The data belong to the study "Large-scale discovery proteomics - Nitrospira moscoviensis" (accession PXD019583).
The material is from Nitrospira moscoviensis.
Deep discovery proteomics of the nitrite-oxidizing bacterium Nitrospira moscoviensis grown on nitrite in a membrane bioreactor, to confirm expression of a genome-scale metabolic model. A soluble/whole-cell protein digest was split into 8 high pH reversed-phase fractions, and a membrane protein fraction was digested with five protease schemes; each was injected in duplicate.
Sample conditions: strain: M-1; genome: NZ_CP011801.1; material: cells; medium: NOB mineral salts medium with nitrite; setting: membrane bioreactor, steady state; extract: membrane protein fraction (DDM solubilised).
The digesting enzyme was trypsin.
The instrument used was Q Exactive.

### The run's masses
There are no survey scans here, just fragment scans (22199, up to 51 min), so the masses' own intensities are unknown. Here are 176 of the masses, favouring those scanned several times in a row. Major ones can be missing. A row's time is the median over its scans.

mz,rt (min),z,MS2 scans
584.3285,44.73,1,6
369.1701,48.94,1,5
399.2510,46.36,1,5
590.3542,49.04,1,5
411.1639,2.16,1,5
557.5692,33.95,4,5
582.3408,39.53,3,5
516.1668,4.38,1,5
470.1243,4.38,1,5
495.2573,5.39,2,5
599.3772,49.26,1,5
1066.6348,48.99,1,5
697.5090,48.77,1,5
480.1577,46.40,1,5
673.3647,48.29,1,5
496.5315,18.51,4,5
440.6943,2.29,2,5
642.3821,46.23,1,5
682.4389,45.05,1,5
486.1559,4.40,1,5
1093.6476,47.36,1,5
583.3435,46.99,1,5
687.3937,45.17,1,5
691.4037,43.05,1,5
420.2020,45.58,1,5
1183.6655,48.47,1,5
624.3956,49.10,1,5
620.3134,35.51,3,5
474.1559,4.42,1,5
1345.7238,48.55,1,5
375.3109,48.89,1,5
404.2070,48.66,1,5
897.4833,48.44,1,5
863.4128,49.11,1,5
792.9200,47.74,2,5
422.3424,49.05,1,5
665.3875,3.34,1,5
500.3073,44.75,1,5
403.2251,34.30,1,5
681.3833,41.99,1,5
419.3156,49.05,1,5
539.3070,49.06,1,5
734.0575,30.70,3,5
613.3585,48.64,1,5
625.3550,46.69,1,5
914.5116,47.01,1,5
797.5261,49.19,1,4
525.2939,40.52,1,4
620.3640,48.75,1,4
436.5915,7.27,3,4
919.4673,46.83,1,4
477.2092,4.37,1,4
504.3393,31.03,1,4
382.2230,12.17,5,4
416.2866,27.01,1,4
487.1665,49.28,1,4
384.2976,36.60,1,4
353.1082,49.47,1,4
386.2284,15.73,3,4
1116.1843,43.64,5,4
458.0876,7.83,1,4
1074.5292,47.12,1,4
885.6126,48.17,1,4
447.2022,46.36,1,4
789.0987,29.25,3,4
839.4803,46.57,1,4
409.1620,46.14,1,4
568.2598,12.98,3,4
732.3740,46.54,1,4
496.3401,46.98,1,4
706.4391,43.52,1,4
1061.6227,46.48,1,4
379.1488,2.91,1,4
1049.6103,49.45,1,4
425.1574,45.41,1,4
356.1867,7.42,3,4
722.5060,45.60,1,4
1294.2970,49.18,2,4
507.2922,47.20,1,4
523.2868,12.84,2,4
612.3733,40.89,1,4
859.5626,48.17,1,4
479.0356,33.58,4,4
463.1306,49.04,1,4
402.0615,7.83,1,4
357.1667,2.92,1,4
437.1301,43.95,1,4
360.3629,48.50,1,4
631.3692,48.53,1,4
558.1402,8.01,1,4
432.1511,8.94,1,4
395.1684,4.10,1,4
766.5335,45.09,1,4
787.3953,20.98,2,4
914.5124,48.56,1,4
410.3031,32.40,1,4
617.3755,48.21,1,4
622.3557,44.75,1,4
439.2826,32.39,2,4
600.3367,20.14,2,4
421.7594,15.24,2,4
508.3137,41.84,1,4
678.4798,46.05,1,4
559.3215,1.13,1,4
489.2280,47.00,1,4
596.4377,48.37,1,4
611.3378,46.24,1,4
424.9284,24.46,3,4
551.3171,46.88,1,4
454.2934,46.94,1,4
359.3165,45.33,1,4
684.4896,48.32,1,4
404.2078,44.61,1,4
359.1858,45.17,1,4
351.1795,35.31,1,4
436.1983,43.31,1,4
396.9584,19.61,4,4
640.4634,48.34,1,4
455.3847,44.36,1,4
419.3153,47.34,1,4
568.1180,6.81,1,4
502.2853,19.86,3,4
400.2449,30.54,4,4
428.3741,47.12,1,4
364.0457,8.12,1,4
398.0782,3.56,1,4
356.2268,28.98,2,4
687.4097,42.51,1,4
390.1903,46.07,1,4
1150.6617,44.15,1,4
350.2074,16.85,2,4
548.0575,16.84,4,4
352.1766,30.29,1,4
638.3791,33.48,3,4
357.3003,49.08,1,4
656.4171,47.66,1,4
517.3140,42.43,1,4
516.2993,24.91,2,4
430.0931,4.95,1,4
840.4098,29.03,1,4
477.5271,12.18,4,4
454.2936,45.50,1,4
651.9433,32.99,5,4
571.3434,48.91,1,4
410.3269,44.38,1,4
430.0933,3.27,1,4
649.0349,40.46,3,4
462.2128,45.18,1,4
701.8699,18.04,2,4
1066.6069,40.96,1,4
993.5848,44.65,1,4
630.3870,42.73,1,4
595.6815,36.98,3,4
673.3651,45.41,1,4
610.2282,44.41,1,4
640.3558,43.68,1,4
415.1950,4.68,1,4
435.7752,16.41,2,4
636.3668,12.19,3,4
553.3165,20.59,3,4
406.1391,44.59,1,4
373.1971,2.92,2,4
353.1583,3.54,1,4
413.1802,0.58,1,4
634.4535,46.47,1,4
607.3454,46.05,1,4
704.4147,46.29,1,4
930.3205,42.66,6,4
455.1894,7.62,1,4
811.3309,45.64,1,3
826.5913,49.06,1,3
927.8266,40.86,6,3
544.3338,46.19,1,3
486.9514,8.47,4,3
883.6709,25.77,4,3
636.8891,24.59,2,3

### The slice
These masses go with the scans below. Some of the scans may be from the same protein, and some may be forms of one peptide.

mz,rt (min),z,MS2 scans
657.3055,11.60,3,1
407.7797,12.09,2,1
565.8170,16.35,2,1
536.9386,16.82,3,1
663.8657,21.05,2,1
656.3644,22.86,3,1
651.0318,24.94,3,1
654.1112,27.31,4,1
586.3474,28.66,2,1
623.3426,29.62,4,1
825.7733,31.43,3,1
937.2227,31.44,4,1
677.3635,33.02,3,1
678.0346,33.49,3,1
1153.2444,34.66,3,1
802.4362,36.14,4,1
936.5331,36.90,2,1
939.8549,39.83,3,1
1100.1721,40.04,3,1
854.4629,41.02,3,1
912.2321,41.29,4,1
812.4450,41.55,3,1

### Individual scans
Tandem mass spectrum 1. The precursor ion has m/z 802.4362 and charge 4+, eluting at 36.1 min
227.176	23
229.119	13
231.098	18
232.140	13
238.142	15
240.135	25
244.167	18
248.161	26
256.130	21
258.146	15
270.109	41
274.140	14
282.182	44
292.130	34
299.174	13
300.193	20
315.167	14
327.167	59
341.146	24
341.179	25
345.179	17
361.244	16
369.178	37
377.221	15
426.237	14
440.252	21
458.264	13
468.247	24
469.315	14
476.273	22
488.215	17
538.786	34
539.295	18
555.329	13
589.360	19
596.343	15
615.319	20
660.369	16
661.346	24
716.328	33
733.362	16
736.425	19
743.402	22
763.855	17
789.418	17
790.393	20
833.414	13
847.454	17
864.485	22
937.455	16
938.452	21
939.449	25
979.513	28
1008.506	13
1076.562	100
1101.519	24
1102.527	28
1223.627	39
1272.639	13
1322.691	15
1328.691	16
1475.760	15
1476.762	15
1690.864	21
Proposed peptide: VISVSAVGSMKESIKPGDVVFPDQFIDLTK
Estimated confidence: fairly confident, 90%
Next best: nothing close
Assignments:
227.176	23	?
229.119	13	?
231.098	18	?
232.140	13	?
238.142	15	?
240.135	25	VSA-H2O internal
244.167	18	?
248.161	26	y2
256.130	21	SVS-H2O internal
258.146	15	VSA internal
270.109	41	PGD internal
274.140	14	SVS internal
282.182	44	b3-H2O
292.130	34	?
299.174	13	?
300.193	20	b3
315.167	14	SAVG internal
327.167	59	KES-H2O internal
341.146	24	PDQ internal
341.179	25	?
345.179	17	KES internal
361.244	16	y3
369.178	37	PGDV internal
377.221	15	?
426.237	14	?
440.252	21	?
458.264	13	y4-H2O
468.247	24	PGDVV internal
469.315	14	?
476.273	22	y4
488.215	17	FPDQ internal
538.786	34	y9^2
539.295	18	?
555.329	13	?
589.360	19	y5
596.343	15	?
615.319	20	PGDVVF internal
660.369	16	?
661.346	24	?
716.328	33	PDQFID internal
733.362	16	?
736.425	19	y6
743.402	22	b22^3
763.855	17	?
789.418	17	?
790.393	20	?
833.414	13	?
847.454	17	y7-NH3
864.485	22	y7
937.455	16	?
938.452	21	?
939.449	25	?
979.513	28	y8
1008.506	13	?
1076.562	100	y9
1101.519	24	?
1102.527	28	?
1223.627	39	y10
1272.639	13	?
1322.691	15	y11
1328.691	16	?
1475.760	15	?
1476.762	15	?
1690.864	21	y15

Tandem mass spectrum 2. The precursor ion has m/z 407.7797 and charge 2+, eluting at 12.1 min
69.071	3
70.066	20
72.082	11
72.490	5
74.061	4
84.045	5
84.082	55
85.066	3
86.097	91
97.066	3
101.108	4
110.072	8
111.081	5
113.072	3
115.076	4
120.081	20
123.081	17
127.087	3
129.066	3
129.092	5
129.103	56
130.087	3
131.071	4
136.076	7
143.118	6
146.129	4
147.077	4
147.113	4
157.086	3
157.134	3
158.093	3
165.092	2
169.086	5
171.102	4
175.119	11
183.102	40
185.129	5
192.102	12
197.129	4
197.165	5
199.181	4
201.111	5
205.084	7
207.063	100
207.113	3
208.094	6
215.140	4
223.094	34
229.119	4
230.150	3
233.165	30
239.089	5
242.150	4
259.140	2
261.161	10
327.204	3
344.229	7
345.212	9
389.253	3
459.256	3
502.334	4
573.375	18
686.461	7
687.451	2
Proposed peptide: KLALLTR
Estimated confidence: confident, 99%
Next best: nothing close
Assignments:
69.071	3	?
70.066	20	?
72.082	11	?
72.490	5	?
74.061	4	immonium T
84.045	5	?
84.082	55	immonium K-NH3
85.066	3	?
86.097	91	immonium L/I
97.066	3	?
101.108	4	a1
110.072	8	?
111.081	5	?
113.072	3	?
115.076	4	?
120.081	20	?
123.081	17	?
127.087	3	?
129.066	3	?
129.092	5	?
129.103	56	?
130.087	3	?
131.071	4	?
136.076	7	?
143.118	6	?
146.129	4	?
147.077	4	?
147.113	4	?
157.086	3	?
157.134	3	?
158.093	3	y1-NH3
165.092	2	?
169.086	5	?
171.102	4	?
175.119	11	y1
183.102	40	?
185.129	5	?
192.102	12	?
197.129	4	?
197.165	5	?
199.181	4	?
201.111	5	?
205.084	7	?
207.063	100	?
207.113	3	?
208.094	6	?
215.140	4	?
223.094	34	?
229.119	4	?
230.150	3	?
233.165	30	?
239.089	5	?
242.150	4	?
259.140	2	y2-NH3
261.161	10	?
327.204	3	?
344.229	7	?
345.212	9	?
389.253	3	y3
459.256	3	?
502.334	4	y4
573.375	18	y5
686.461	7	y6
687.451	2	?

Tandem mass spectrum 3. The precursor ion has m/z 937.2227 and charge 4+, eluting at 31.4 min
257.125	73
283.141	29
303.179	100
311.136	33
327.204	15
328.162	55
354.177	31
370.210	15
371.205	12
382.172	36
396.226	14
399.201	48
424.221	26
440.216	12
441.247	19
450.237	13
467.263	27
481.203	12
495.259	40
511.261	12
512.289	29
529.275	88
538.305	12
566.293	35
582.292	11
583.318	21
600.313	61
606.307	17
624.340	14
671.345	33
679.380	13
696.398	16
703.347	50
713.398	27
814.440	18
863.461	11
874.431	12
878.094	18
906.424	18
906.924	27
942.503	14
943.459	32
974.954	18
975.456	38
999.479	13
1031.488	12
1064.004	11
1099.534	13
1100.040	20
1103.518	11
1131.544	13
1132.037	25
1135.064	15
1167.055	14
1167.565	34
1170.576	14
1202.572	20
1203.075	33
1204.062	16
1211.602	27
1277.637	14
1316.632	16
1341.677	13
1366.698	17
Proposed peptide: ASKASFSAIGLAFDPKDSLGAN[Deamidated]VGNNPGDQTIAPGAER at M+1
Estimated confidence: doubtful, 15%
Next best: ASKASFSAIGLAFDPKDSLGANVGNNPGDQTIAPGAER at M+2 (doubtful, 15%); ASKASFSAIGLAFDPKDSLGANVGNN[Deamidated]PGDQTIAPGAER at M+1 (doubtful, 15%); ASKASFSAIGLAFDPKDSLGANVGN[Deamidated]NPGDQTIAPGAER at M+1 (doubtful, 10%)
Either deamidation, or the instrument picked a heavier isotope.
Assignments under the best match:
257.125	73	?
283.141	29	?
303.179	100	?
311.136	33	?
327.204	15	?
328.162	55	?
354.177	31	?
370.210	15	?
371.205	12	?
382.172	36	?
396.226	14	?
399.201	48	?
424.221	26	?
440.216	12	?
441.247	19	?
450.237	13	?
467.263	27	?
481.203	12	?
495.259	40	?
511.261	12	y5-H2O
512.289	29	?
529.275	88	y5
538.305	12	?
566.293	35	?
582.292	11	?
583.318	21	?
600.313	61	y6
606.307	17	y12^2
624.340	14	?
671.345	33	?
679.380	13	?
696.398	16	?
703.347	50	?
713.398	27	y7
814.440	18	y8
863.461	11	b9
874.431	12	?
878.094	18	?
906.424	18	?
906.924	27	?
942.503	14	y9
943.459	32	?
974.954	18	?
975.456	38	?
999.479	13	?
1031.488	12	?
1064.004	11	?
1099.534	13	?
1100.040	20	?
1103.518	11	?
1131.544	13	?
1132.037	25	?
1135.064	15	?
1167.055	14	?
1167.565	34	?
1170.576	14	?
1202.572	20	?
1203.075	33	?
1204.062	16	?
1211.602	27	y12
1277.637	14	?
1316.632	16	?
1341.677	13	?
1366.698	17	b14

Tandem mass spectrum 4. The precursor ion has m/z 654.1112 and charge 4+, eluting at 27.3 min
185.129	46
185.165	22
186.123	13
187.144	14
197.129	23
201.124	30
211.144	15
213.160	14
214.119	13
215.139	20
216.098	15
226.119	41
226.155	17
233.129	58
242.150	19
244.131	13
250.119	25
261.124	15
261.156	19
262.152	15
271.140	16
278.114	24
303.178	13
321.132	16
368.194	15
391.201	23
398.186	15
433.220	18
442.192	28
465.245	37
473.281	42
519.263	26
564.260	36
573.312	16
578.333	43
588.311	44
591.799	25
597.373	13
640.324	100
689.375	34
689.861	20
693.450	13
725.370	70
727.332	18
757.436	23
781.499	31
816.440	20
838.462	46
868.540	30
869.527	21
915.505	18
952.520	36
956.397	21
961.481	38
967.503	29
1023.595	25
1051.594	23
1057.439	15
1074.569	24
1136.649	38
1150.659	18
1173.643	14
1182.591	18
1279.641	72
Proposed peptide: AIVLRIDSPGGGVVPSQEIHDAVQR
Estimated confidence: confident, 99%
Next best: nothing close
Assignments:
185.129	46	b2
185.165	22	?
186.123	13	?
187.144	14	?
197.129	23	?
201.124	30	?
211.144	15	?
213.160	14	?
214.119	13	GGV internal
215.139	20	?
216.098	15	?
226.119	41	?
226.155	17	?
233.129	58	?
242.150	19	?
244.131	13	?
250.119	25	?
261.124	15	?
261.156	19	?
262.152	15	?
271.140	16	GGGV internal
278.114	24	?
303.178	13	y2
321.132	16	?
368.194	15	PGGGV internal
391.201	23	?
398.186	15	?
433.220	18	?
442.192	28	PSQE internal
465.245	37	?
473.281	42	y4
519.263	26	?
564.260	36	?
573.312	16	?
578.333	43	?
588.311	44	y5
591.799	25	y10^2
597.373	13	?
640.324	100	y11^2
689.375	34	?
689.861	20	y12^2
693.450	13	?
725.370	70	y6
727.332	18	?
757.436	23	?
781.499	31	b7
816.440	20	?
838.462	46	y7
868.540	30	b8
869.527	21	?
915.505	18	?
952.520	36	?
956.397	21	?
961.481	38	?
967.503	29	y8
1023.595	25	?
1051.594	23	?
1057.439	15	?
1074.569	24	?
1136.649	38	b12
1150.659	18	?
1173.643	14	?
1182.591	18	y10
1279.641	72	y11

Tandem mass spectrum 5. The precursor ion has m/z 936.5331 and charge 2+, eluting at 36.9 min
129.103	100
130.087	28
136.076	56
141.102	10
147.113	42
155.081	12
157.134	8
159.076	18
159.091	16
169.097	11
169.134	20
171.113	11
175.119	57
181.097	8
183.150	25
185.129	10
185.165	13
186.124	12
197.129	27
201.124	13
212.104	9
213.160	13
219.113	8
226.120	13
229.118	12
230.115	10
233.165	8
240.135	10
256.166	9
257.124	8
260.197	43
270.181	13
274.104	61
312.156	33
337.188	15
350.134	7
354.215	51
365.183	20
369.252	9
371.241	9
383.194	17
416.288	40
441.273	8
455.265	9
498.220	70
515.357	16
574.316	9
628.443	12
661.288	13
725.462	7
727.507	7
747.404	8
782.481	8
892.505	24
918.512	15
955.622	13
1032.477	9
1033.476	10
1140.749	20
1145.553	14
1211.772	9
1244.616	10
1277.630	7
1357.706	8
Proposed peptide: [Gln->pyro-Glu]-QISADYAGKDLVLVGVLK
Estimated confidence: confident, 99%
Next best: nothing close
Assignments:
129.103	100	y1-H2O
130.087	28	y1-NH3
136.076	56	immonium Y
141.102	10	?
147.113	42	y1
155.081	12	?
157.134	8	?
159.076	18	SA internal
159.091	16	?
169.097	11	?
169.134	20	?
171.113	11	?
175.119	57	?
181.097	8	?
183.150	25	?
185.129	10	?
185.165	13	LV-CO internal
186.124	12	GK internal
197.129	27	a2
201.124	13	IS internal
212.104	9	?
213.160	13	LV internal
219.113	8	?
226.120	13	?
229.118	12	DL internal
230.115	10	?
233.165	8	?
240.135	10	?
256.166	9	VGV internal
257.124	8	?
260.197	43	y2
270.181	13	LVG internal
274.104	61	SAD internal
312.156	33	b3
337.188	15	?
350.134	7	ADY internal
354.215	51	?
365.183	20	b4-H2O
369.252	9	VLVG internal
371.241	9	?
383.194	17	b4
416.288	40	y4
441.273	8	DLVL internal
455.265	9	?
498.220	70	b5
515.357	16	y5
574.316	9	?
628.443	12	y6
661.288	13	b6
725.462	7	?
727.507	7	y7
747.404	8	?
782.481	8	?
892.505	24	?
918.512	15	?
955.622	13	y9
1032.477	9	b10
1033.476	10	b10 iso1
1140.749	20	y11
1145.553	14	b11
1211.772	9	y12
1244.616	10	b12
1277.630	7	?
1357.706	8	b13

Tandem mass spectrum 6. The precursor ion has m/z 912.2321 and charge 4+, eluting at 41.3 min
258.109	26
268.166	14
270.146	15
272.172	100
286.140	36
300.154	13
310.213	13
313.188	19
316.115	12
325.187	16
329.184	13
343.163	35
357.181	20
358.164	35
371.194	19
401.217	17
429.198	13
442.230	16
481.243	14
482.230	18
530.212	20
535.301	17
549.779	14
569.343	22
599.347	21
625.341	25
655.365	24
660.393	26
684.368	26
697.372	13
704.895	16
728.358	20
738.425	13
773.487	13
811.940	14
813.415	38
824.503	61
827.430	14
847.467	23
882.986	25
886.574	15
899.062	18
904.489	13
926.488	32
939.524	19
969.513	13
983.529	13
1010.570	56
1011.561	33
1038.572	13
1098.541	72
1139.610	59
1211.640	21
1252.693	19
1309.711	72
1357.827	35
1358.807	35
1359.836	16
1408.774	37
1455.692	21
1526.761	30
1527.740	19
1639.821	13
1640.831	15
Proposed peptide: EARLVDELGDLEDAIQLAADVVGIEGEPKVVEPR at M+1
Estimated confidence: fairly confident, 90%
Next best: EARLVDELGDLEDAIQ[Deamidated]LAADVVGIEGEPKVVEPR (doubtful, 10%)
Either deamidation, or the instrument picked a heavier isotope.
Assignments under the best match:
258.109	26	AAD internal
268.166	14	?
270.146	15	?
272.172	100	y2
286.140	36	LGD internal
300.154	13	ELG internal
310.213	13	?
313.188	19	AIQ internal
316.115	12	EDA internal
325.187	16	?
329.184	13	?
343.163	35	?
357.181	20	b3
358.164	35	DEL internal
371.194	19	LAAD internal
401.217	17	y3
429.198	13	LEDA internal
442.230	16	?
481.243	14	?
482.230	18	?
530.212	20	?
535.301	17	?
549.779	14	b10^2
569.343	22	b5
599.347	21	y5
625.341	25	?
655.365	24	y12^2
660.393	26	?
684.368	26	b6
697.372	13	?
704.895	16	y13^2
728.358	20	b13^2
738.425	13	?
773.487	13	?
811.940	14	y15^2
813.415	38	b7
824.503	61	y7
827.430	14	?
847.467	23	y16^2
882.986	25	y17^2
886.574	15	?
899.062	18	?
904.489	13	?
926.488	32	b8
939.524	19	y18^2
969.513	13	?
983.529	13	b9
1010.570	56	y9
1011.561	33	?
1038.572	13	?
1098.541	72	b10
1139.610	59	y10
1211.640	21	b11
1252.693	19	y11
1309.711	72	y12
1357.827	35	?
1358.807	35	?
1359.836	16	?
1408.774	37	y13
1455.692	21	b13
1526.761	30	b14
1527.740	19	?
1639.821	13	b15
1640.831	15	b15 iso1

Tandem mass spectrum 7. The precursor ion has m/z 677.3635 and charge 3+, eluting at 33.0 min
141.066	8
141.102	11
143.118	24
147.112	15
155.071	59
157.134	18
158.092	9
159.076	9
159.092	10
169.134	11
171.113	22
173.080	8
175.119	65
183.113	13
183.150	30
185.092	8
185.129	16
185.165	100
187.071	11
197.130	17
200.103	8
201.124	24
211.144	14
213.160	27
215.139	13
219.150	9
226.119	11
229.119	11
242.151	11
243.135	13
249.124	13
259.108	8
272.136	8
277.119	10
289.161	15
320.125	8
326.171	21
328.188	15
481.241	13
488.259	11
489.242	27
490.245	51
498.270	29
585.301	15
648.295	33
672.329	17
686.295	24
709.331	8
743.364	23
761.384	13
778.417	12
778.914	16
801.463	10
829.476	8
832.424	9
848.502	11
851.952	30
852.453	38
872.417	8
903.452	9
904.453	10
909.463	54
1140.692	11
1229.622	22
Proposed peptide: LVDFGLRPLFEASSPPER
Estimated confidence: confident, 99%
Next best: nothing close
Assignments:
141.066	8	?
141.102	11	?
143.118	24	?
147.112	15	?
155.071	59	?
157.134	18	?
158.092	9	y1-NH3
159.076	9	?
159.092	10	?
169.134	11	?
171.113	22	?
173.080	8	?
175.119	65	y1
183.113	13	?
183.150	30	?
185.092	8	?
185.129	16	?
185.165	100	a2
187.071	11	?
197.130	17	?
200.103	8	?
201.124	24	?
211.144	14	?
213.160	27	b2
215.139	13	?
219.150	9	?
226.119	11	?
229.119	11	?
242.151	11	?
243.135	13	?
249.124	13	?
259.108	8	?
272.136	8	?
277.119	10	?
289.161	15	?
320.125	8	DFG internal
326.171	21	?
328.188	15	b3
481.241	13	y4-NH3
488.259	11	?
489.242	27	?
490.245	51	?
498.270	29	y4
585.301	15	y5
648.295	33	?
672.329	17	y6
686.295	24	?
709.331	8	?
743.364	23	y7
761.384	13	?
778.417	12	y14^2
778.914	16	y14^2 iso1
801.463	10	b7
829.476	8	?
832.424	9	?
848.502	11	?
851.952	30	y15^2
852.453	38	y15^2 iso1
872.417	8	y8
903.452	9	?
904.453	10	?
909.463	54	y16^2
1140.692	11	?
1229.622	22	y11

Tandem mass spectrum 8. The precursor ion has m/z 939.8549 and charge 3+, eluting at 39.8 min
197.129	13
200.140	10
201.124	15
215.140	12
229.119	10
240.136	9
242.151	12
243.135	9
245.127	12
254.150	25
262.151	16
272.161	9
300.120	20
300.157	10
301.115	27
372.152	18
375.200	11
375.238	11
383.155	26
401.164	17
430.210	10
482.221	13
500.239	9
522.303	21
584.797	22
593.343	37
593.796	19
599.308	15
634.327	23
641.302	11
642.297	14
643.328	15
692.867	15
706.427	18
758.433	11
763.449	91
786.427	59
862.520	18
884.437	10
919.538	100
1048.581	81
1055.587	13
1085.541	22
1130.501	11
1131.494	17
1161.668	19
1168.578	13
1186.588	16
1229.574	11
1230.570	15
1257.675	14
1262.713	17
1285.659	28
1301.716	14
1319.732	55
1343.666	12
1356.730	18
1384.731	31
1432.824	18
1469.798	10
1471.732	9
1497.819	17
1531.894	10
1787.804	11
Proposed peptide: VRTPFGQPSDTVVLGTLEGVGIAFLSR at M+1
Estimated confidence: confident, 99%
Next best: nothing close
Assignments:
197.129	13	TL-H2O internal
200.140	10	?
201.124	15	TV internal
215.140	12	TL internal
229.119	10	?
240.136	9	?
242.151	12	GIA internal
243.135	9	LE internal
245.127	12	y2-NH3
254.150	25	LGT-H2O internal
262.151	16	y2
272.161	9	LGT internal
300.120	20	PSD internal
300.157	10	LEG internal
301.115	27	?
372.152	18	?
375.200	11	?
375.238	11	y3
383.155	26	?
401.164	17	?
430.210	10	PFGQ internal
482.221	13	?
500.239	9	PSDTV internal
522.303	21	y4
584.797	22	b11-H2O^2
593.343	37	y5
593.796	19	b11^2
599.308	15	PSDTVV internal
634.327	23	b12-H2O^2
641.302	11	?
642.297	14	?
643.328	15	b12^2
692.867	15	b13^2
706.427	18	y6
758.433	11	a7
763.449	91	y7
786.427	59	b7
862.520	18	y8
884.437	10	?
919.538	100	y9
1048.581	81	y10
1055.587	13	?
1085.541	22	b10
1130.501	11	?
1131.494	17	?
1161.668	19	y11
1168.578	13	b11-H2O
1186.588	16	b11
1229.574	11	?
1230.570	15	?
1257.675	14	?
1262.713	17	y12
1285.659	28	b12
1301.716	14	y13-H2O
1319.732	55	y13
1343.666	12	?
1356.730	18	a13
1384.731	31	b13
1432.824	18	y14
1469.798	10	?
1471.732	9	?
1497.819	17	b14
1531.894	10	y15
1787.804	11	?

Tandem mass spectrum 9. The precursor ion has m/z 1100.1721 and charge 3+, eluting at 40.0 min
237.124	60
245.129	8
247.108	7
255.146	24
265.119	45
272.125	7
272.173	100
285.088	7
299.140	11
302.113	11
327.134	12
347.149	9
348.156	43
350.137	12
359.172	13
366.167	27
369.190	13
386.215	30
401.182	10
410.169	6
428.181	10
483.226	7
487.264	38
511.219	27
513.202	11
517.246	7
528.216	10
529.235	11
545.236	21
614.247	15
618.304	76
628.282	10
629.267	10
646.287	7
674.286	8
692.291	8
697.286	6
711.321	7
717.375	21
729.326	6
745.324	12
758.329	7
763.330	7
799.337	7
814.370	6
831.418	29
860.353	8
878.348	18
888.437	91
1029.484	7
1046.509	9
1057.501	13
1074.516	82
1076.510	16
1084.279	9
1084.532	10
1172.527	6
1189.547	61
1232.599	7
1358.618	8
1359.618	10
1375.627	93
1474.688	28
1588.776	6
Proposed peptide: TYTYYADPFNGETTSLVWDWGNVMTNPR
Estimated confidence: confident, 99%
Next best: nothing close
Assignments:
237.124	60	a2
245.129	8	PF internal
247.108	7	b2-H2O
255.146	24	y2-NH3
265.119	45	b2
272.125	7	?
272.173	100	y2
285.088	7	?
299.140	11	YY-CO internal
302.113	11	WD internal
327.134	12	YY internal
347.149	9	?
348.156	43	b3-H2O
350.137	12	YAD internal
359.172	13	PFN internal
366.167	27	b3
369.190	13	y3-NH3
386.215	30	y3
401.182	10	VWD internal
410.169	6	YTY-H2O internal
428.181	10	YTY internal
483.226	7	?
487.264	38	y4
511.219	27	b4-H2O
513.202	11	YYAD internal
517.246	7	?
528.216	10	?
529.235	11	b4
545.236	21	PFNGE internal
614.247	15	?
618.304	76	y5
628.282	10	?
629.267	10	?
646.287	7	PFNGET internal
674.286	8	b5-H2O
692.291	8	b5
697.286	6	?
711.321	7	?
717.375	21	y6
729.326	6	?
745.324	12	b6-H2O
758.329	7	?
763.330	7	b6
799.337	7	?
814.370	6	?
831.418	29	y7
860.353	8	b7-H2O
878.348	18	?
888.437	91	y8
1029.484	7	?
1046.509	9	?
1057.501	13	y9-NH3
1074.516	82	y9
1076.510	16	?
1084.279	9	?
1084.532	10	?
1172.527	6	y10-NH3
1189.547	61	y10
1232.599	7	?
1358.618	8	?
1359.618	10	?
1375.627	93	y11
1474.688	28	y12
1588.776	6	?

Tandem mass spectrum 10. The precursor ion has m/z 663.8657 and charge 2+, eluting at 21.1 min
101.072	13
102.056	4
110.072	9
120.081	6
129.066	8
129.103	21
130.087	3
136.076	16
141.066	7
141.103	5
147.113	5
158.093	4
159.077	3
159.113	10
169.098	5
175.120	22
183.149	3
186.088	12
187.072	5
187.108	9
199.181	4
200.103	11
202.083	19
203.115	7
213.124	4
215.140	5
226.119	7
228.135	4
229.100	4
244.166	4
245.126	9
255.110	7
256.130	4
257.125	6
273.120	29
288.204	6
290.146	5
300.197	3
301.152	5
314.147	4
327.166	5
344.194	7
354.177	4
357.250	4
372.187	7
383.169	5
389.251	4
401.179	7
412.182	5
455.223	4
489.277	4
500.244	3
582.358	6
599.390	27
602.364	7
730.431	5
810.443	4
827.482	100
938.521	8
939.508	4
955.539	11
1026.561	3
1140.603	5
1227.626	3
Proposed peptide: VSGGAQPMPLTLR
Estimated confidence: confident, 99%
Next best: nothing close
Assignments:
101.072	13	immonium Q
102.056	4	?
110.072	9	?
120.081	6	?
129.066	8	GA internal
129.103	21	?
130.087	3	?
136.076	16	?
141.066	7	?
141.103	5	?
147.113	5	?
158.093	4	y1-NH3
159.077	3	?
159.113	10	a2
169.098	5	b2-H2O
175.120	22	y1
183.149	3	?
186.088	12	GGA internal
187.072	5	?
187.108	9	b2
199.181	4	?
200.103	11	AQ internal
202.083	19	SGG internal
203.115	7	?
213.124	4	?
215.140	5	LT internal
226.119	7	b3-H2O
228.135	4	?
229.100	4	PM internal
244.166	4	?
245.126	9	?
255.110	7	?
256.130	4	?
257.125	6	GAQ internal
273.120	29	SGGA internal
288.204	6	y2
290.146	5	?
300.197	3	?
301.152	5	b4
314.147	4	GGAQ internal
327.166	5	?
344.194	7	a5
354.177	4	b5-H2O
357.250	4	?
372.187	7	b5
383.169	5	?
389.251	4	y3
401.179	7	?
412.182	5	?
455.223	4	?
489.277	4	?
500.244	3	b6
582.358	6	y5-NH3
599.390	27	y5
602.364	7	?
730.431	5	y6
810.443	4	?
827.482	100	y7
938.521	8	y8-NH3
939.508	4	?
955.539	11	y8
1026.561	3	?
1140.603	5	?
1227.626	3	?

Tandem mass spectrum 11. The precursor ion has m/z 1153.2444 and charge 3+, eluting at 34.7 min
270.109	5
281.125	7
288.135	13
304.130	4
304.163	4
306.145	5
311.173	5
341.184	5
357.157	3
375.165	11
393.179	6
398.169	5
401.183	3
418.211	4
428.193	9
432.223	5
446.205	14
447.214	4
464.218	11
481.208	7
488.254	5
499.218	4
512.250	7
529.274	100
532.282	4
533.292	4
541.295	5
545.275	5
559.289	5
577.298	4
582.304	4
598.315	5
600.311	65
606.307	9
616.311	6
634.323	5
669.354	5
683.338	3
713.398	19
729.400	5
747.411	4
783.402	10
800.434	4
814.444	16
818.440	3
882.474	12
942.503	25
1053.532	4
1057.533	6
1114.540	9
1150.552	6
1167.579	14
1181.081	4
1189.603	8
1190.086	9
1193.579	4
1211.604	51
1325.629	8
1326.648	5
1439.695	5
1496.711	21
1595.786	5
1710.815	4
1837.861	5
Proposed peptide: ASFSAIGLAFDPKDSLGANVGNNPGDQTIAPGAER
Estimated confidence: confident, 99%
Next best: nothing close
Assignments:
270.109	5	PGD internal
281.125	7	?
288.135	13	b3-H2O
304.130	4	?
304.163	4	y2
306.145	5	b3
311.173	5	?
341.184	5	DPK internal
357.157	3	?
375.165	11	b4-H2O
393.179	6	b4
398.169	5	PGDQ internal
401.183	3	?
418.211	4	?
428.193	9	?
432.223	5	y4
446.205	14	b5-H2O
447.214	4	?
464.218	11	b5
481.208	7	?
488.254	5	FDPK internal
499.218	4	PGDQT internal
512.250	7	y5-NH3
529.274	100	y5
532.282	4	?
533.292	4	?
541.295	5	?
545.275	5	?
559.289	5	b6-H2O
577.298	4	b6
582.304	4	y6-H2O
598.315	5	?
600.311	65	y6
606.307	9	y12^2
616.311	6	b7-H2O
634.323	5	b7
669.354	5	?
683.338	3	?
713.398	19	y7
729.400	5	b8-H2O
747.411	4	b8
783.402	10	?
800.434	4	b9-H2O
814.444	16	y8
818.440	3	b9
882.474	12	?
942.503	25	y9
1053.532	4	?
1057.533	6	y10
1114.540	9	y11
1150.552	6	?
1167.579	14	?
1181.081	4	y24-NH3^2
1189.603	8	y24^2
1190.086	9	?
1193.579	4	?
1211.604	51	y12
1325.629	8	?
1326.648	5	?
1439.695	5	y14
1496.711	21	y15
1595.786	5	y16
1710.815	4	?
1837.861	5	?

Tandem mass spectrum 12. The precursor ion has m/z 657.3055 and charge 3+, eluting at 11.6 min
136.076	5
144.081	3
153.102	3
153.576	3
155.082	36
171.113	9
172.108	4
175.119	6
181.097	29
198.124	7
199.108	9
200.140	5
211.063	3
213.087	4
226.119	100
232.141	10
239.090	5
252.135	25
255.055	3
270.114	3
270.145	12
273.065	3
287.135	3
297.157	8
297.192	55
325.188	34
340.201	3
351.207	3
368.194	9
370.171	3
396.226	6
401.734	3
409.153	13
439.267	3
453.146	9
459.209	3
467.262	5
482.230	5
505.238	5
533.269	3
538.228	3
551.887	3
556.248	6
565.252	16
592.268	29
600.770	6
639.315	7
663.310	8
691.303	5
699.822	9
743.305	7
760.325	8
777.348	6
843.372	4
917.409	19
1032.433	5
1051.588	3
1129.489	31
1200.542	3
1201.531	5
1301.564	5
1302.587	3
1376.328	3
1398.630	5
Proposed peptide: not identified

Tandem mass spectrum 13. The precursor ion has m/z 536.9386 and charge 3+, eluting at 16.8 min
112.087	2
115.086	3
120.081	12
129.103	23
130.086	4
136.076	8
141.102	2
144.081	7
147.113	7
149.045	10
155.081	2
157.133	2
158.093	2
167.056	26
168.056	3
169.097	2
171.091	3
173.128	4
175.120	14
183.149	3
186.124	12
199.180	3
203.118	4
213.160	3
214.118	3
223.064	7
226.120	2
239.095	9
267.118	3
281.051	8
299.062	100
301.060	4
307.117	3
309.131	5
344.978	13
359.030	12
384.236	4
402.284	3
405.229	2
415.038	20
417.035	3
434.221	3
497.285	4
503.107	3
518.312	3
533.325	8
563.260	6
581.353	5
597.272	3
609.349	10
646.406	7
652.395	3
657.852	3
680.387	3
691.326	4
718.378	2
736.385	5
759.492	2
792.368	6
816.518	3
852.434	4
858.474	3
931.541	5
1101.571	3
Proposed peptide: M[Oxidation]FGRPIVTQEQMR
Estimated confidence: fairly confident, 90%
Next best: nothing close
Assignments:
112.087	2	immonium R-NH3
115.086	3	?
120.081	12	immonium F
129.103	23	?
130.086	4	?
136.076	8	?
141.102	2	?
144.081	7	?
147.113	7	?
149.045	10	?
155.081	2	?
157.133	2	?
158.093	2	y1-NH3
167.056	26	?
168.056	3	?
169.097	2	?
171.091	3	?
173.128	4	?
175.120	14	y1
183.149	3	?
186.124	12	?
199.180	3	?
203.118	4	?
213.160	3	?
214.118	3	?
223.064	7	?
226.120	2	?
239.095	9	?
267.118	3	a2
281.051	8	?
299.062	100	?
301.060	4	?
307.117	3	?
309.131	5	?
344.978	13	?
359.030	12	?
384.236	4	?
402.284	3	?
405.229	2	?
415.038	20	?
417.035	3	?
434.221	3	y3
497.285	4	?
503.107	3	?
518.312	3	?
533.325	8	?
563.260	6	y4
581.353	5	?
597.272	3	?
609.349	10	?
646.406	7	?
652.395	3	?
657.852	3	y11^2
680.387	3	?
691.326	4	y5
718.378	2	b6
736.385	5	?
759.492	2	?
792.368	6	y6
816.518	3	?
852.434	4	?
858.474	3	?
931.541	5	?
1101.571	3	y9

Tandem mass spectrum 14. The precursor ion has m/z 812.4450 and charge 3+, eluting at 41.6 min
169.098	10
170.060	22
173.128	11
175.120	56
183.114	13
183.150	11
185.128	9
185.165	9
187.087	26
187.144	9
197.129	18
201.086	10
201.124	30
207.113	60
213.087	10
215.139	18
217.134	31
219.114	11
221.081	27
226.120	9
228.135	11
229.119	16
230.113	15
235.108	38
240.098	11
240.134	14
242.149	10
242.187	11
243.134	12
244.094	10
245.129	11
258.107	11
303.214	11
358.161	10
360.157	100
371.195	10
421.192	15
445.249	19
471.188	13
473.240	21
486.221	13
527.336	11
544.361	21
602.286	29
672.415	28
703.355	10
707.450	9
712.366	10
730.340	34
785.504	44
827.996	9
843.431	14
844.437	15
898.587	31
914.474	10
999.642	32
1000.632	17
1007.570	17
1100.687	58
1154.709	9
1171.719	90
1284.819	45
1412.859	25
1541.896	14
Proposed peptide: YAWPFDLEQIATTLLQQLKR at M+1
Estimated confidence: confident, 99%
Next best: nothing close
Assignments:
169.098	10	?
170.060	22	?
173.128	11	?
175.120	56	y1
183.114	13	?
183.150	11	?
185.128	9	IA internal
185.165	9	?
187.087	26	?
187.144	9	TL-CO internal
197.129	18	TL-H2O internal
201.086	10	?
201.124	30	DL-CO internal
207.113	60	a2
213.087	10	?
215.139	18	TL internal
217.134	31	PF-CO internal
219.114	11	?
221.081	27	?
226.120	9	?
228.135	11	?
229.119	16	DL internal
230.113	15	EQ-CO internal
235.108	38	b2
240.098	11	EQ-H2O internal
240.134	14	?
242.149	10	QI internal
242.187	11	LK internal
243.134	12	LE internal
244.094	10	?
245.129	11	PF internal
258.107	11	EQ internal
303.214	11	y2
358.161	10	DLE internal
360.157	100	PFD internal
371.195	10	LEQ internal
421.192	15	b3
445.249	19	?
471.188	13	?
473.240	21	PFDL internal
486.221	13	DLEQ internal
527.336	11	y4-NH3
544.361	21	y4
602.286	29	PFDLE internal
672.415	28	y5
703.355	10	?
707.450	9	?
712.366	10	?
730.340	34	PFDLEQ internal
785.504	44	y6
827.996	9	y14^2
843.431	14	?
844.437	15	?
898.587	31	y7
914.474	10	?
999.642	32	y8
1000.632	17	?
1007.570	17	y17^2
1100.687	58	y9
1154.709	9	y10-NH3
1171.719	90	y10
1284.819	45	y11
1412.859	25	y12
1541.896	14	y13

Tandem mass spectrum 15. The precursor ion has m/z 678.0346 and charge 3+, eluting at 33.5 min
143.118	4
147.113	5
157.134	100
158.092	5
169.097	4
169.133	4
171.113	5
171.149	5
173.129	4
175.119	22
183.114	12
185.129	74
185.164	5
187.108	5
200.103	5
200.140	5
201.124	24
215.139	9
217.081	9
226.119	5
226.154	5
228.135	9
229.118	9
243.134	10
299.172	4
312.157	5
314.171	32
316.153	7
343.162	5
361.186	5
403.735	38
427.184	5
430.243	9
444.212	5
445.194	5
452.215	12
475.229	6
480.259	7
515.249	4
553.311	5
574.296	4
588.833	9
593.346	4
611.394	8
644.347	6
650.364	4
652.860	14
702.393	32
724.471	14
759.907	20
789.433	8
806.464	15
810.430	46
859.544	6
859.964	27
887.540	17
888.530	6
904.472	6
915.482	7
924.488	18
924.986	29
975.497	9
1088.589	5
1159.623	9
Proposed peptide: ALEVTDVQALADGRIFTGR
Estimated confidence: confident, 99%
Next best: nothing close
Assignments:
143.118	4	?
147.113	5	?
157.134	100	a2
158.092	5	y1-NH3
169.097	4	?
169.133	4	?
171.113	5	?
171.149	5	?
173.129	4	VT-CO internal
175.119	22	y1
183.114	12	VT-H2O internal
185.129	74	b2
185.164	5	?
187.108	5	?
200.103	5	QA internal
200.140	5	VQ-CO internal
201.124	24	VT internal
215.139	9	LE-CO internal
217.081	9	TD internal
226.119	5	?
226.154	5	?
228.135	9	VQ internal
229.118	9	EV internal
243.134	10	LE internal
299.172	4	VQA internal
312.157	5	?
314.171	32	b3
316.153	7	VTD internal
343.162	5	DVQ internal
361.186	5	?
403.735	38	y7^2
427.184	5	?
430.243	9	?
444.212	5	TDVQ internal
445.194	5	EVTD internal
452.215	12	?
475.229	6	?
480.259	7	y4
515.249	4	?
553.311	5	y10^2
574.296	4	?
588.833	9	y11^2
593.346	4	y5
611.394	8	?
644.347	6	y12-NH3^2
650.364	4	?
652.860	14	y12^2
702.393	32	y13^2
724.471	14	?
759.907	20	y14^2
789.433	8	y7-NH3
806.464	15	y7
810.430	46	y15^2
859.544	6	?
859.964	27	y16^2
887.540	17	?
888.530	6	?
904.472	6	y8-NH3
915.482	7	y17-H2O^2
924.488	18	y17^2
924.986	29	y17^2 iso1
975.497	9	y9-NH3
1088.589	5	y10-NH3
1159.623	9	y11-NH3

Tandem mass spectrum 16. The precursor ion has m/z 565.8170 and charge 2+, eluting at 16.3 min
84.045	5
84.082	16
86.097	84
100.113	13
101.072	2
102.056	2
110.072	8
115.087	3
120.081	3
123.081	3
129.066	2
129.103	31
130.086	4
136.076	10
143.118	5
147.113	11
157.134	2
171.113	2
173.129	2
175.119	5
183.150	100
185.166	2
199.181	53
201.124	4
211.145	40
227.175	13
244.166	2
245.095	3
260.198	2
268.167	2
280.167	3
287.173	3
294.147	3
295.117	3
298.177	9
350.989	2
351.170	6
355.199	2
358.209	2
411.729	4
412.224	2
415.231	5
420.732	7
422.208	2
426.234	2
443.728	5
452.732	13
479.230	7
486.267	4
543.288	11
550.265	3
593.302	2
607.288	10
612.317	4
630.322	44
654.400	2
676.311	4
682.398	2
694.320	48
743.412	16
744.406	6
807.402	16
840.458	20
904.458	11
Proposed peptide: LLPLSGAGAGM[Oxidation]K
Estimated confidence: confident, 99%
Next best: nothing close
Assignments:
84.045	5	?
84.082	16	immonium K-NH3
86.097	84	immonium L/I
100.113	13	?
101.072	2	GA-CO internal
102.056	2	?
110.072	8	?
115.087	3	?
120.081	3	?
123.081	3	?
129.066	2	GA internal
129.103	31	y1-H2O
130.086	4	y1-NH3
136.076	10	?
143.118	5	?
147.113	11	y1
157.134	2	?
171.113	2	?
173.129	2	LS-CO internal
175.119	5	?
183.150	100	LP-CO internal
185.166	2	?
199.181	53	a2
201.124	4	LS internal
211.145	40	LP internal
227.175	13	b2
244.166	2	?
245.095	3	?
260.198	2	?
268.167	2	?
280.167	3	PLS-H2O internal
287.173	3	y3-CH4SO
294.147	3	y2
295.117	3	?
298.177	9	PLS internal
350.989	2	?
351.170	6	y3
355.199	2	PLSG internal
358.209	2	y4-CH4SO
411.729	4	?
412.224	2	?
415.231	5	y5-CH4SO
420.732	7	y10-CH4SO^2
422.208	2	y4
426.234	2	PLSGA internal
443.728	5	y10-H2O^2
452.732	13	y10^2
479.230	7	y5
486.267	4	y6-CH4SO
543.288	11	y7-CH4SO
550.265	3	y6
593.302	2	?
607.288	10	y7
612.317	4	?
630.322	44	y8-CH4SO
654.400	2	?
676.311	4	y8-H2O
682.398	2	?
694.320	48	y8
743.412	16	?
744.406	6	?
807.402	16	y9
840.458	20	y10-CH4SO
904.458	11	y10

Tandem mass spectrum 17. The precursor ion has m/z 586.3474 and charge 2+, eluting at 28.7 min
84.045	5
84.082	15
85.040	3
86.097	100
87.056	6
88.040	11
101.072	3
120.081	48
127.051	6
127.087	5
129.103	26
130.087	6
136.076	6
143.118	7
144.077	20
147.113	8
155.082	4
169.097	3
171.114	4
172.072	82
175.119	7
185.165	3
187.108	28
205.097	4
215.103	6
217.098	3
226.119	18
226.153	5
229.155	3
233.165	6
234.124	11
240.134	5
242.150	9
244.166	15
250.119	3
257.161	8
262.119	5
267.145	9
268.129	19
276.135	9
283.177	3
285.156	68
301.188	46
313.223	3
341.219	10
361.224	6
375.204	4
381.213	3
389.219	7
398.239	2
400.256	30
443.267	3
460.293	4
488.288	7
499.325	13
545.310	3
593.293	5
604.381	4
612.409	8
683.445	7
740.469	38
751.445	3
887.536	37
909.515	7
Proposed peptide: NGLFGAIVVGPK
Estimated confidence: confident, 99%
Next best: nothing close
Assignments:
84.045	5	?
84.082	15	immonium K-NH3
85.040	3	?
86.097	100	immonium L/I
87.056	6	a1
88.040	11	?
101.072	3	?
120.081	48	immonium F
127.051	6	?
127.087	5	GP-CO internal
129.103	26	y1-H2O
130.087	6	y1-NH3
136.076	6	?
143.118	7	GL-CO internal
144.077	20	a2
147.113	8	y1
155.082	4	GP internal
169.097	3	?
171.114	4	GL internal
172.072	82	b2
175.119	7	?
185.165	3	?
187.108	28	?
205.097	4	FG internal
215.103	6	?
217.098	3	?
226.119	18	?
226.153	5	y2-H2O
229.155	3	?
233.165	6	?
234.124	11	?
240.134	5	?
242.150	9	GAI internal
244.166	15	y2
250.119	3	?
257.161	8	a3
262.119	5	?
267.145	9	b3-H2O
268.129	19	b3-NH3
276.135	9	FGA internal
283.177	3	y3-H2O
285.156	68	b3
301.188	46	y3
313.223	3	?
341.219	10	GAIV internal
361.224	6	?
375.204	4	GLFG internal
381.213	3	?
389.219	7	LFGA internal
398.239	2	?
400.256	30	y4
443.267	3	?
460.293	4	?
488.288	7	?
499.325	13	y5
545.310	3	?
593.293	5	?
604.381	4	?
612.409	8	y6
683.445	7	y7
740.469	38	y8
751.445	3	?
887.536	37	y9
909.515	7	?

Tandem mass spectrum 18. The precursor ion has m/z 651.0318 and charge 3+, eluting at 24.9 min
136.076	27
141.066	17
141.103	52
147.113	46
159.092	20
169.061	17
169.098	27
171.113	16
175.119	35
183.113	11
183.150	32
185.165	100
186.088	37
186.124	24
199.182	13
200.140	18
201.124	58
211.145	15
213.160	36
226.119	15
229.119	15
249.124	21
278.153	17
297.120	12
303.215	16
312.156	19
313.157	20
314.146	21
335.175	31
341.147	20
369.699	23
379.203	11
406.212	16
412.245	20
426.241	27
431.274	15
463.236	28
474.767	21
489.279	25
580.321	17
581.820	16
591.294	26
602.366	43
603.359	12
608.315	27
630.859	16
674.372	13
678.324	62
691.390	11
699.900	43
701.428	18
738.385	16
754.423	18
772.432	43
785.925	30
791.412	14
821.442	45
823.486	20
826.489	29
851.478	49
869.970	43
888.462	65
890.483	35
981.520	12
Proposed peptide: VLPAGDQRLLPLSGAGAGMK
Estimated confidence: confident, 99%
Next best: nothing close
Assignments:
136.076	27	?
141.066	17	?
141.103	52	?
147.113	46	y1
159.092	20	?
169.061	17	?
169.098	27	?
171.113	16	?
175.119	35	?
183.113	11	?
183.150	32	?
185.165	100	a2
186.088	37	GAG internal
186.124	24	?
199.182	13	?
200.140	18	?
201.124	58	?
211.145	15	?
213.160	36	b2
226.119	15	PAG internal
229.119	15	?
249.124	21	?
278.153	17	y2
297.120	12	?
303.215	16	?
312.156	19	?
313.157	20	?
314.146	21	?
335.175	31	y3
341.147	20	PAGD internal
369.699	23	?
379.203	11	?
406.212	16	y4
412.245	20	?
426.241	27	?
431.274	15	?
463.236	28	y5
474.767	21	?
489.279	25	?
580.321	17	?
581.820	16	?
591.294	26	y7
602.366	43	?
603.359	12	?
608.315	27	?
630.859	16	?
674.372	13	?
678.324	62	y8
691.390	11	y14-NH3^2
699.900	43	y14^2
701.428	18	?
738.385	16	?
754.423	18	?
772.432	43	?
785.925	30	y16^2
791.412	14	y9
821.442	45	y17^2
823.486	20	?
826.489	29	?
851.478	49	?
869.970	43	y18^2
888.462	65	y10
890.483	35	?
981.520	12	?

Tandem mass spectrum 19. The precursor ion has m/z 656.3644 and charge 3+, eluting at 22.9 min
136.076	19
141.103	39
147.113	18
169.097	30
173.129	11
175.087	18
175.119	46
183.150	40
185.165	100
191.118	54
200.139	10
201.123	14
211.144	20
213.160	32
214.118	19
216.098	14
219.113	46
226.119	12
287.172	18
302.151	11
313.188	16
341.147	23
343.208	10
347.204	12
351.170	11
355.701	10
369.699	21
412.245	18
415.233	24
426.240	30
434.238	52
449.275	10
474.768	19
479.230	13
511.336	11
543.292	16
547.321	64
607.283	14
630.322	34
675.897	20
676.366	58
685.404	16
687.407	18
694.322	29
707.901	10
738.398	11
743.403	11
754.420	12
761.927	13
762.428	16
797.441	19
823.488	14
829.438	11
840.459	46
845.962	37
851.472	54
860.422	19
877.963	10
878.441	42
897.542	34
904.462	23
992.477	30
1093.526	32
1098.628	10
Compared with scan 18, this peptide measures about 16.00 Da heavier. The peaks in common include scan 18's b2 and y1. Shifted by that mass: scan 18's y3 to 351.170, y5 to 479.230, y7 to 607.283, y8 to 694.322, y10 to 904.462.
Proposed peptide: VLPAGDQRLLPLSGAGAGM[Oxidation]K
Estimated confidence: fairly confident, 90%
Next best: nothing close
Assignments:
136.076	19	?
141.103	39	?
147.113	18	y1
169.097	30	?
173.129	11	?
175.087	18	?
175.119	46	?
183.150	40	?
185.165	100	a2
191.118	54	?
200.139	10	?
201.123	14	?
211.144	20	?
213.160	32	b2
214.118	19	?
216.098	14	?
219.113	46	?
226.119	12	?
287.172	18	y3-CH4SO
302.151	11	?
313.188	16	?
341.147	23	?
343.208	10	?
347.204	12	?
351.170	11	y3
355.701	10	?
369.699	21	?
412.245	18	?
415.233	24	y5-CH4SO
426.240	30	?
434.238	52	?
449.275	10	?
474.768	19	?
479.230	13	y5
511.336	11	?
543.292	16	y7-CH4SO
547.321	64	?
607.283	14	y7
630.322	34	y8-CH4SO
675.897	20	y14-CH4SO^2
676.366	58	?
685.404	16	?
687.407	18	?
694.322	29	y8
707.901	10	y14^2
738.398	11	?
743.403	11	y9-CH4SO
754.420	12	?
761.927	13	?
762.428	16	?
797.441	19	y17-CH4SO^2
823.488	14	?
829.438	11	y17^2
840.459	46	y10-CH4SO
845.962	37	y18-CH4SO^2
851.472	54	?
860.422	19	?
877.963	10	y18^2
878.441	42	?
897.542	34	?
904.462	23	y10
992.477	30	?
1093.526	32	?
1098.628	10	?

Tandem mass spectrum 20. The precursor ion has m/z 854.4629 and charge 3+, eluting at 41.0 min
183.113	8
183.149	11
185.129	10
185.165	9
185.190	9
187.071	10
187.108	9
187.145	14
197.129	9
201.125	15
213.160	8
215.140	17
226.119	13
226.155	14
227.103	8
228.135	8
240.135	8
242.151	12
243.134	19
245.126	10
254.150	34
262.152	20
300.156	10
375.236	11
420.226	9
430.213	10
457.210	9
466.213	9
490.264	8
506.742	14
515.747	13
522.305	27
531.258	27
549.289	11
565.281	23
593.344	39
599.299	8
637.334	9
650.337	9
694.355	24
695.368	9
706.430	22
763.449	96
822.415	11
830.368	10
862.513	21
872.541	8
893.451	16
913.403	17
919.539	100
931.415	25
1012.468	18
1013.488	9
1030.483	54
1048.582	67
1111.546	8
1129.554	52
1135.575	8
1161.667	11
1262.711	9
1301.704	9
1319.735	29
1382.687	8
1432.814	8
Proposed peptide: TPFGQPSDTVVLGTLEGVGIAFLSR
Estimated confidence: confident, 98%
Next best: nothing close
Assignments:
183.113	8	TV-H2O internal
183.149	11	?
185.129	10	IA internal
185.165	9	VL-CO internal
185.190	9	?
187.071	10	EG internal
187.108	9	?
187.145	14	TL-CO internal
197.129	9	TL-H2O internal
201.125	15	TV internal
213.160	8	VL internal
215.140	17	TL internal
226.119	13	QP internal
226.155	14	?
227.103	8	?
228.135	8	?
240.135	8	?
242.151	12	GIA internal
243.134	19	LE internal
245.126	10	y2-NH3
254.150	34	?
262.152	20	y2
300.156	10	LEG internal
375.236	11	y3
420.226	9	?
430.213	10	PFGQ internal
457.210	9	?
466.213	9	?
490.264	8	?
506.742	14	?
515.747	13	?
522.305	27	y4
531.258	27	b5
549.289	11	?
565.281	23	?
593.344	39	y5
599.299	8	?
637.334	9	?
650.337	9	?
694.355	24	?
695.368	9	?
706.430	22	y6
763.449	96	y7
822.415	11	?
830.368	10	b8
862.513	21	y8
872.541	8	?
893.451	16	?
913.403	17	b9-H2O
919.539	100	y9
931.415	25	b9
1012.468	18	b10-H2O
1013.488	9	?
1030.483	54	b10
1048.582	67	y10
1111.546	8	b11-H2O
1129.554	52	b11
1135.575	8	?
1161.667	11	y11
1262.711	9	y12
1301.704	9	?
1319.735	29	y13
1382.687	8	b14-H2O
1432.814	8	y14

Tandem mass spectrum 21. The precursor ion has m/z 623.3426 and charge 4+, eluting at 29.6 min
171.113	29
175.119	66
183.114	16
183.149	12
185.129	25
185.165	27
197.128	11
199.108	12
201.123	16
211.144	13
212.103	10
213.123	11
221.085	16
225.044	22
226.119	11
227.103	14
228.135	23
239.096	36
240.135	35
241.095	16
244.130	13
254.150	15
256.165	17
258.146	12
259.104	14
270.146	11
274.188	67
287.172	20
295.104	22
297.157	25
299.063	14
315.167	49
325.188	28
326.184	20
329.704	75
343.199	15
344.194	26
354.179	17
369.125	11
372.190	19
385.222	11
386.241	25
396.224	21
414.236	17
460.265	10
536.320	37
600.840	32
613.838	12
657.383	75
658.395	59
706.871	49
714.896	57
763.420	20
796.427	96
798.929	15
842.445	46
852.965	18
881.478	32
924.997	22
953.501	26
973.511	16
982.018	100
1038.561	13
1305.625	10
Proposed peptide: ASVGVIGGSGLYDIEGLKDVREVR at M+1
Estimated confidence: confident, 99%
Next best: nothing close
Assignments:
171.113	29	IG internal
175.119	66	y1
183.114	16	?
183.149	12	?
185.129	25	?
185.165	27	?
197.128	11	?
199.108	12	?
201.123	16	?
211.144	13	?
212.103	10	?
213.123	11	?
221.085	16	?
225.044	22	?
226.119	11	?
227.103	14	?
228.135	23	IGG internal
239.096	36	?
240.135	35	b3-H2O
241.095	16	?
244.130	13	KD internal
254.150	15	?
256.165	17	VGV internal
258.146	12	b3
259.104	14	GGSG internal
270.146	11	?
274.188	67	y2
287.172	20	a4
295.104	22	?
297.157	25	b4-H2O
299.063	14	?
315.167	49	b4
325.188	28	?
326.184	20	?
329.704	75	y5^2
343.199	15	KDV internal
344.194	26	?
354.179	17	?
369.125	11	?
372.190	19	?
385.222	11	y3-H2O
386.241	25	a5
396.224	21	b5-H2O
414.236	17	b5
460.265	10	?
536.320	37	y9^2
600.840	32	y10^2
613.838	12	?
657.383	75	y11^2
658.395	59	y5
706.871	49	?
714.896	57	y12^2
763.420	20	?
796.427	96	y13^2
798.929	15	?
842.445	46	?
852.965	18	y14^2
881.478	32	y15^2
924.997	22	y16^2
953.501	26	y17^2
973.511	16	y18-NH3^2
982.018	100	y18^2
1038.561	13	y19^2
1305.625	10	?

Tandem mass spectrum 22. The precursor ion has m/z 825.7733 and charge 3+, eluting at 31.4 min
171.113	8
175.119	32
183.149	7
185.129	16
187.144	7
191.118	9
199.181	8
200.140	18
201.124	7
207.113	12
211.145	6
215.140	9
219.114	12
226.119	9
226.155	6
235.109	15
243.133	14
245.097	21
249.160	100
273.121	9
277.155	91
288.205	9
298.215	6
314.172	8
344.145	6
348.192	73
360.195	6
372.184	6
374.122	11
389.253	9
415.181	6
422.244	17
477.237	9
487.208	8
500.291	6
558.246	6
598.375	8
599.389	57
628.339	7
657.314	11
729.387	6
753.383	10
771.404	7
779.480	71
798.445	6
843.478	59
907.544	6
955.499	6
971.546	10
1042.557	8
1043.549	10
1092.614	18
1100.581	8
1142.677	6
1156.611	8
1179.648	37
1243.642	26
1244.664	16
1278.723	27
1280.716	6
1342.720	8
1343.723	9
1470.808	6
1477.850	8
Proposed peptide: IYALEEDVAKVSGGAQPM[Oxidation]PLTLR at M+1
Estimated confidence: confident, 99%
Next best: nothing close
Assignments:
171.113	8	VA internal
175.119	32	y1
183.149	7	PL-CO internal
185.129	16	AL internal
187.144	7	LT-CO internal
191.118	9	?
199.181	8	?
200.140	18	AK internal
201.124	7	?
207.113	12	YA-CO internal
211.145	6	PL internal
215.140	9	LT internal
219.114	12	?
226.119	9	QP internal
226.155	6	?
235.109	15	YA internal
243.133	14	LE internal
245.097	21	PM[Oxidation] internal
249.160	100	a2
273.121	9	SGGA internal
277.155	91	b2
288.205	9	y2
298.215	6	?
314.172	8	ALE internal
344.145	6	EDV internal
348.192	73	b3
360.195	6	?
372.184	6	?
374.122	11	EED internal
389.253	9	y3
415.181	6	EDVA internal
422.244	17	y7^2
477.237	9	YALE internal
487.208	8	LEED internal
500.291	6	?
558.246	6	?
598.375	8	?
599.389	57	y5
628.339	7	?
657.314	11	?
729.387	6	y6-NH3
753.383	10	?
771.404	7	?
779.480	71	y7-CH4SO
798.445	6	?
843.478	59	y7
907.544	6	y8-CH4SO
955.499	6	?
971.546	10	y8
1042.557	8	y9
1043.549	10	b20^2
1092.614	18	y11-CH4SO
1100.581	8	?
1142.677	6	?
1156.611	8	y11
1179.648	37	y12-CH4SO
1243.642	26	y12
1244.664	16	?
1278.723	27	y13-CH4SO
1280.716	6	?
1342.720	8	y13
1343.723	9	y13 iso1
1470.808	6	y14
1477.850	8	y15-CH4SO

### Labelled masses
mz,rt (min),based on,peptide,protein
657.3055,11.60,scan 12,unknown,-
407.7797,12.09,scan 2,KLALLTR,mtnP
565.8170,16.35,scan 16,LLPLSGAGAGM[Oxidation]K,Plastocyanin-like domain-containing protein (A0A0K2GHG0)
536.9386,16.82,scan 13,M[Oxidation]FGRPIVTQEQMR,hpt
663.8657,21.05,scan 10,VSGGAQPMPLTLR,Plastocyanin-like domain-containing protein (A0A0K2GHG0)
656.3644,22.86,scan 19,VLPAGDQRLLPLSGAGAGM[Oxidation]K,Plastocyanin-like domain-containing protein (A0A0K2GHG0)
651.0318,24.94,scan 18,VLPAGDQRLLPLSGAGAGMK,Plastocyanin-like domain-containing protein (A0A0K2GHG0)
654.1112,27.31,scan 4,AIVLRIDSPGGGVVPSQEIHDAVQR,"Putative Peptidase S49, signal peptide peptidase SppA (A0A0K2G741)"
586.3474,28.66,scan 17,NGLFGAIVVGPK,Plastocyanin-like domain-containing protein (A0A0K2GHG0)
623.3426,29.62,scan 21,ASVGVIGGSGLYDIEGLKDVREVR at M+1,mtnP
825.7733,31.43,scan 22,IYALEEDVAKVSGGAQPM[Oxidation]PLTLR at M+1,Plastocyanin-like domain-containing protein (A0A0K2GHG0)
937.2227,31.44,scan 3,ASKASFSAIGLAFDPKDSLGAN[Deamidated]VGNNPGDQTIAPGAER at M+1 (only a guess),"Plastocyanin-like domain-containing protein (A0A0K2GHG0), if the peptide is right"
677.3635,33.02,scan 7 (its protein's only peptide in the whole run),LVDFGLRPLFEASSPPER,histidine kinase (A0A0K2G890) (rests on one peptide)
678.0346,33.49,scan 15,ALEVTDVQALADGRIFTGR,"Putative Peptidase S49, signal peptide peptidase SppA (A0A0K2G741)"
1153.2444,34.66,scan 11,ASFSAIGLAFDPKDSLGANVGNNPGDQTIAPGAER,Plastocyanin-like domain-containing protein (A0A0K2GHG0)
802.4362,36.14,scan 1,VISVSAVGSMKESIKPGDVVFPDQFIDLTK,mtnP
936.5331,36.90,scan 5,[Gln->pyro-Glu]-QISADYAGKDLVLVGVLK,hpt
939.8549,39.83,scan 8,VRTPFGQPSDTVVLGTLEGVGIAFLSR at M+1,mtnP
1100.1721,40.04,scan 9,TYTYYADPFNGETTSLVWDWGNVMTNPR,Plastocyanin-like domain-containing protein (A0A0K2GHG0)
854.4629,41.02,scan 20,TPFGQPSDTVVLGTLEGVGIAFLSR,mtnP
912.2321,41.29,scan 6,EARLVDELGDLEDAIQLAADVVGIEGEPKVVEPR at M+1,"Putative Peptidase S49, signal peptide peptidase SppA (A0A0K2G741)"
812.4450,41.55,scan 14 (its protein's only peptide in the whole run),YAWPFDLEQIATTLLQQLKR at M+1,Sirohydrochlorin cobaltochelatase (A0A0K2G6I7) (rests on one peptide)

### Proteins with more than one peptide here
- Scans 1, 2, 8, 20 and 21: 5 peptides of S-methyl-5'-thioadenosine phosphorylase (mtnP, A0A0K2GHH8). These scans cover residues 10-60, 89-118 and 283-289 of its 299 residues.
- Scans 4, 6 and 15: 3 peptides of Putative Peptidase S49, signal peptide peptidase SppA (NITMOv2_0360, A0A0K2G741). These scans cover residues 79-103, 211-229 and 233-266 of its 300 residues.
- Scans 5 and 13: 2 peptides of Hypoxanthine phosphoribosyltransferase (hpt, A0A0K2GBF0). These scans cover residues 4-16 and 25-42 of its 180 residues.
- Scans 9, 10, 11, 16, 17, 18, 19 and 22: 7 peptides of Plastocyanin-like domain-containing protein (NITMOv2_3660, A0A0K2GHG0). These scans cover residues 1267-1289, 1309-1383 and 1579-1598 of its 1614 residues. Scan 3 may belong here too.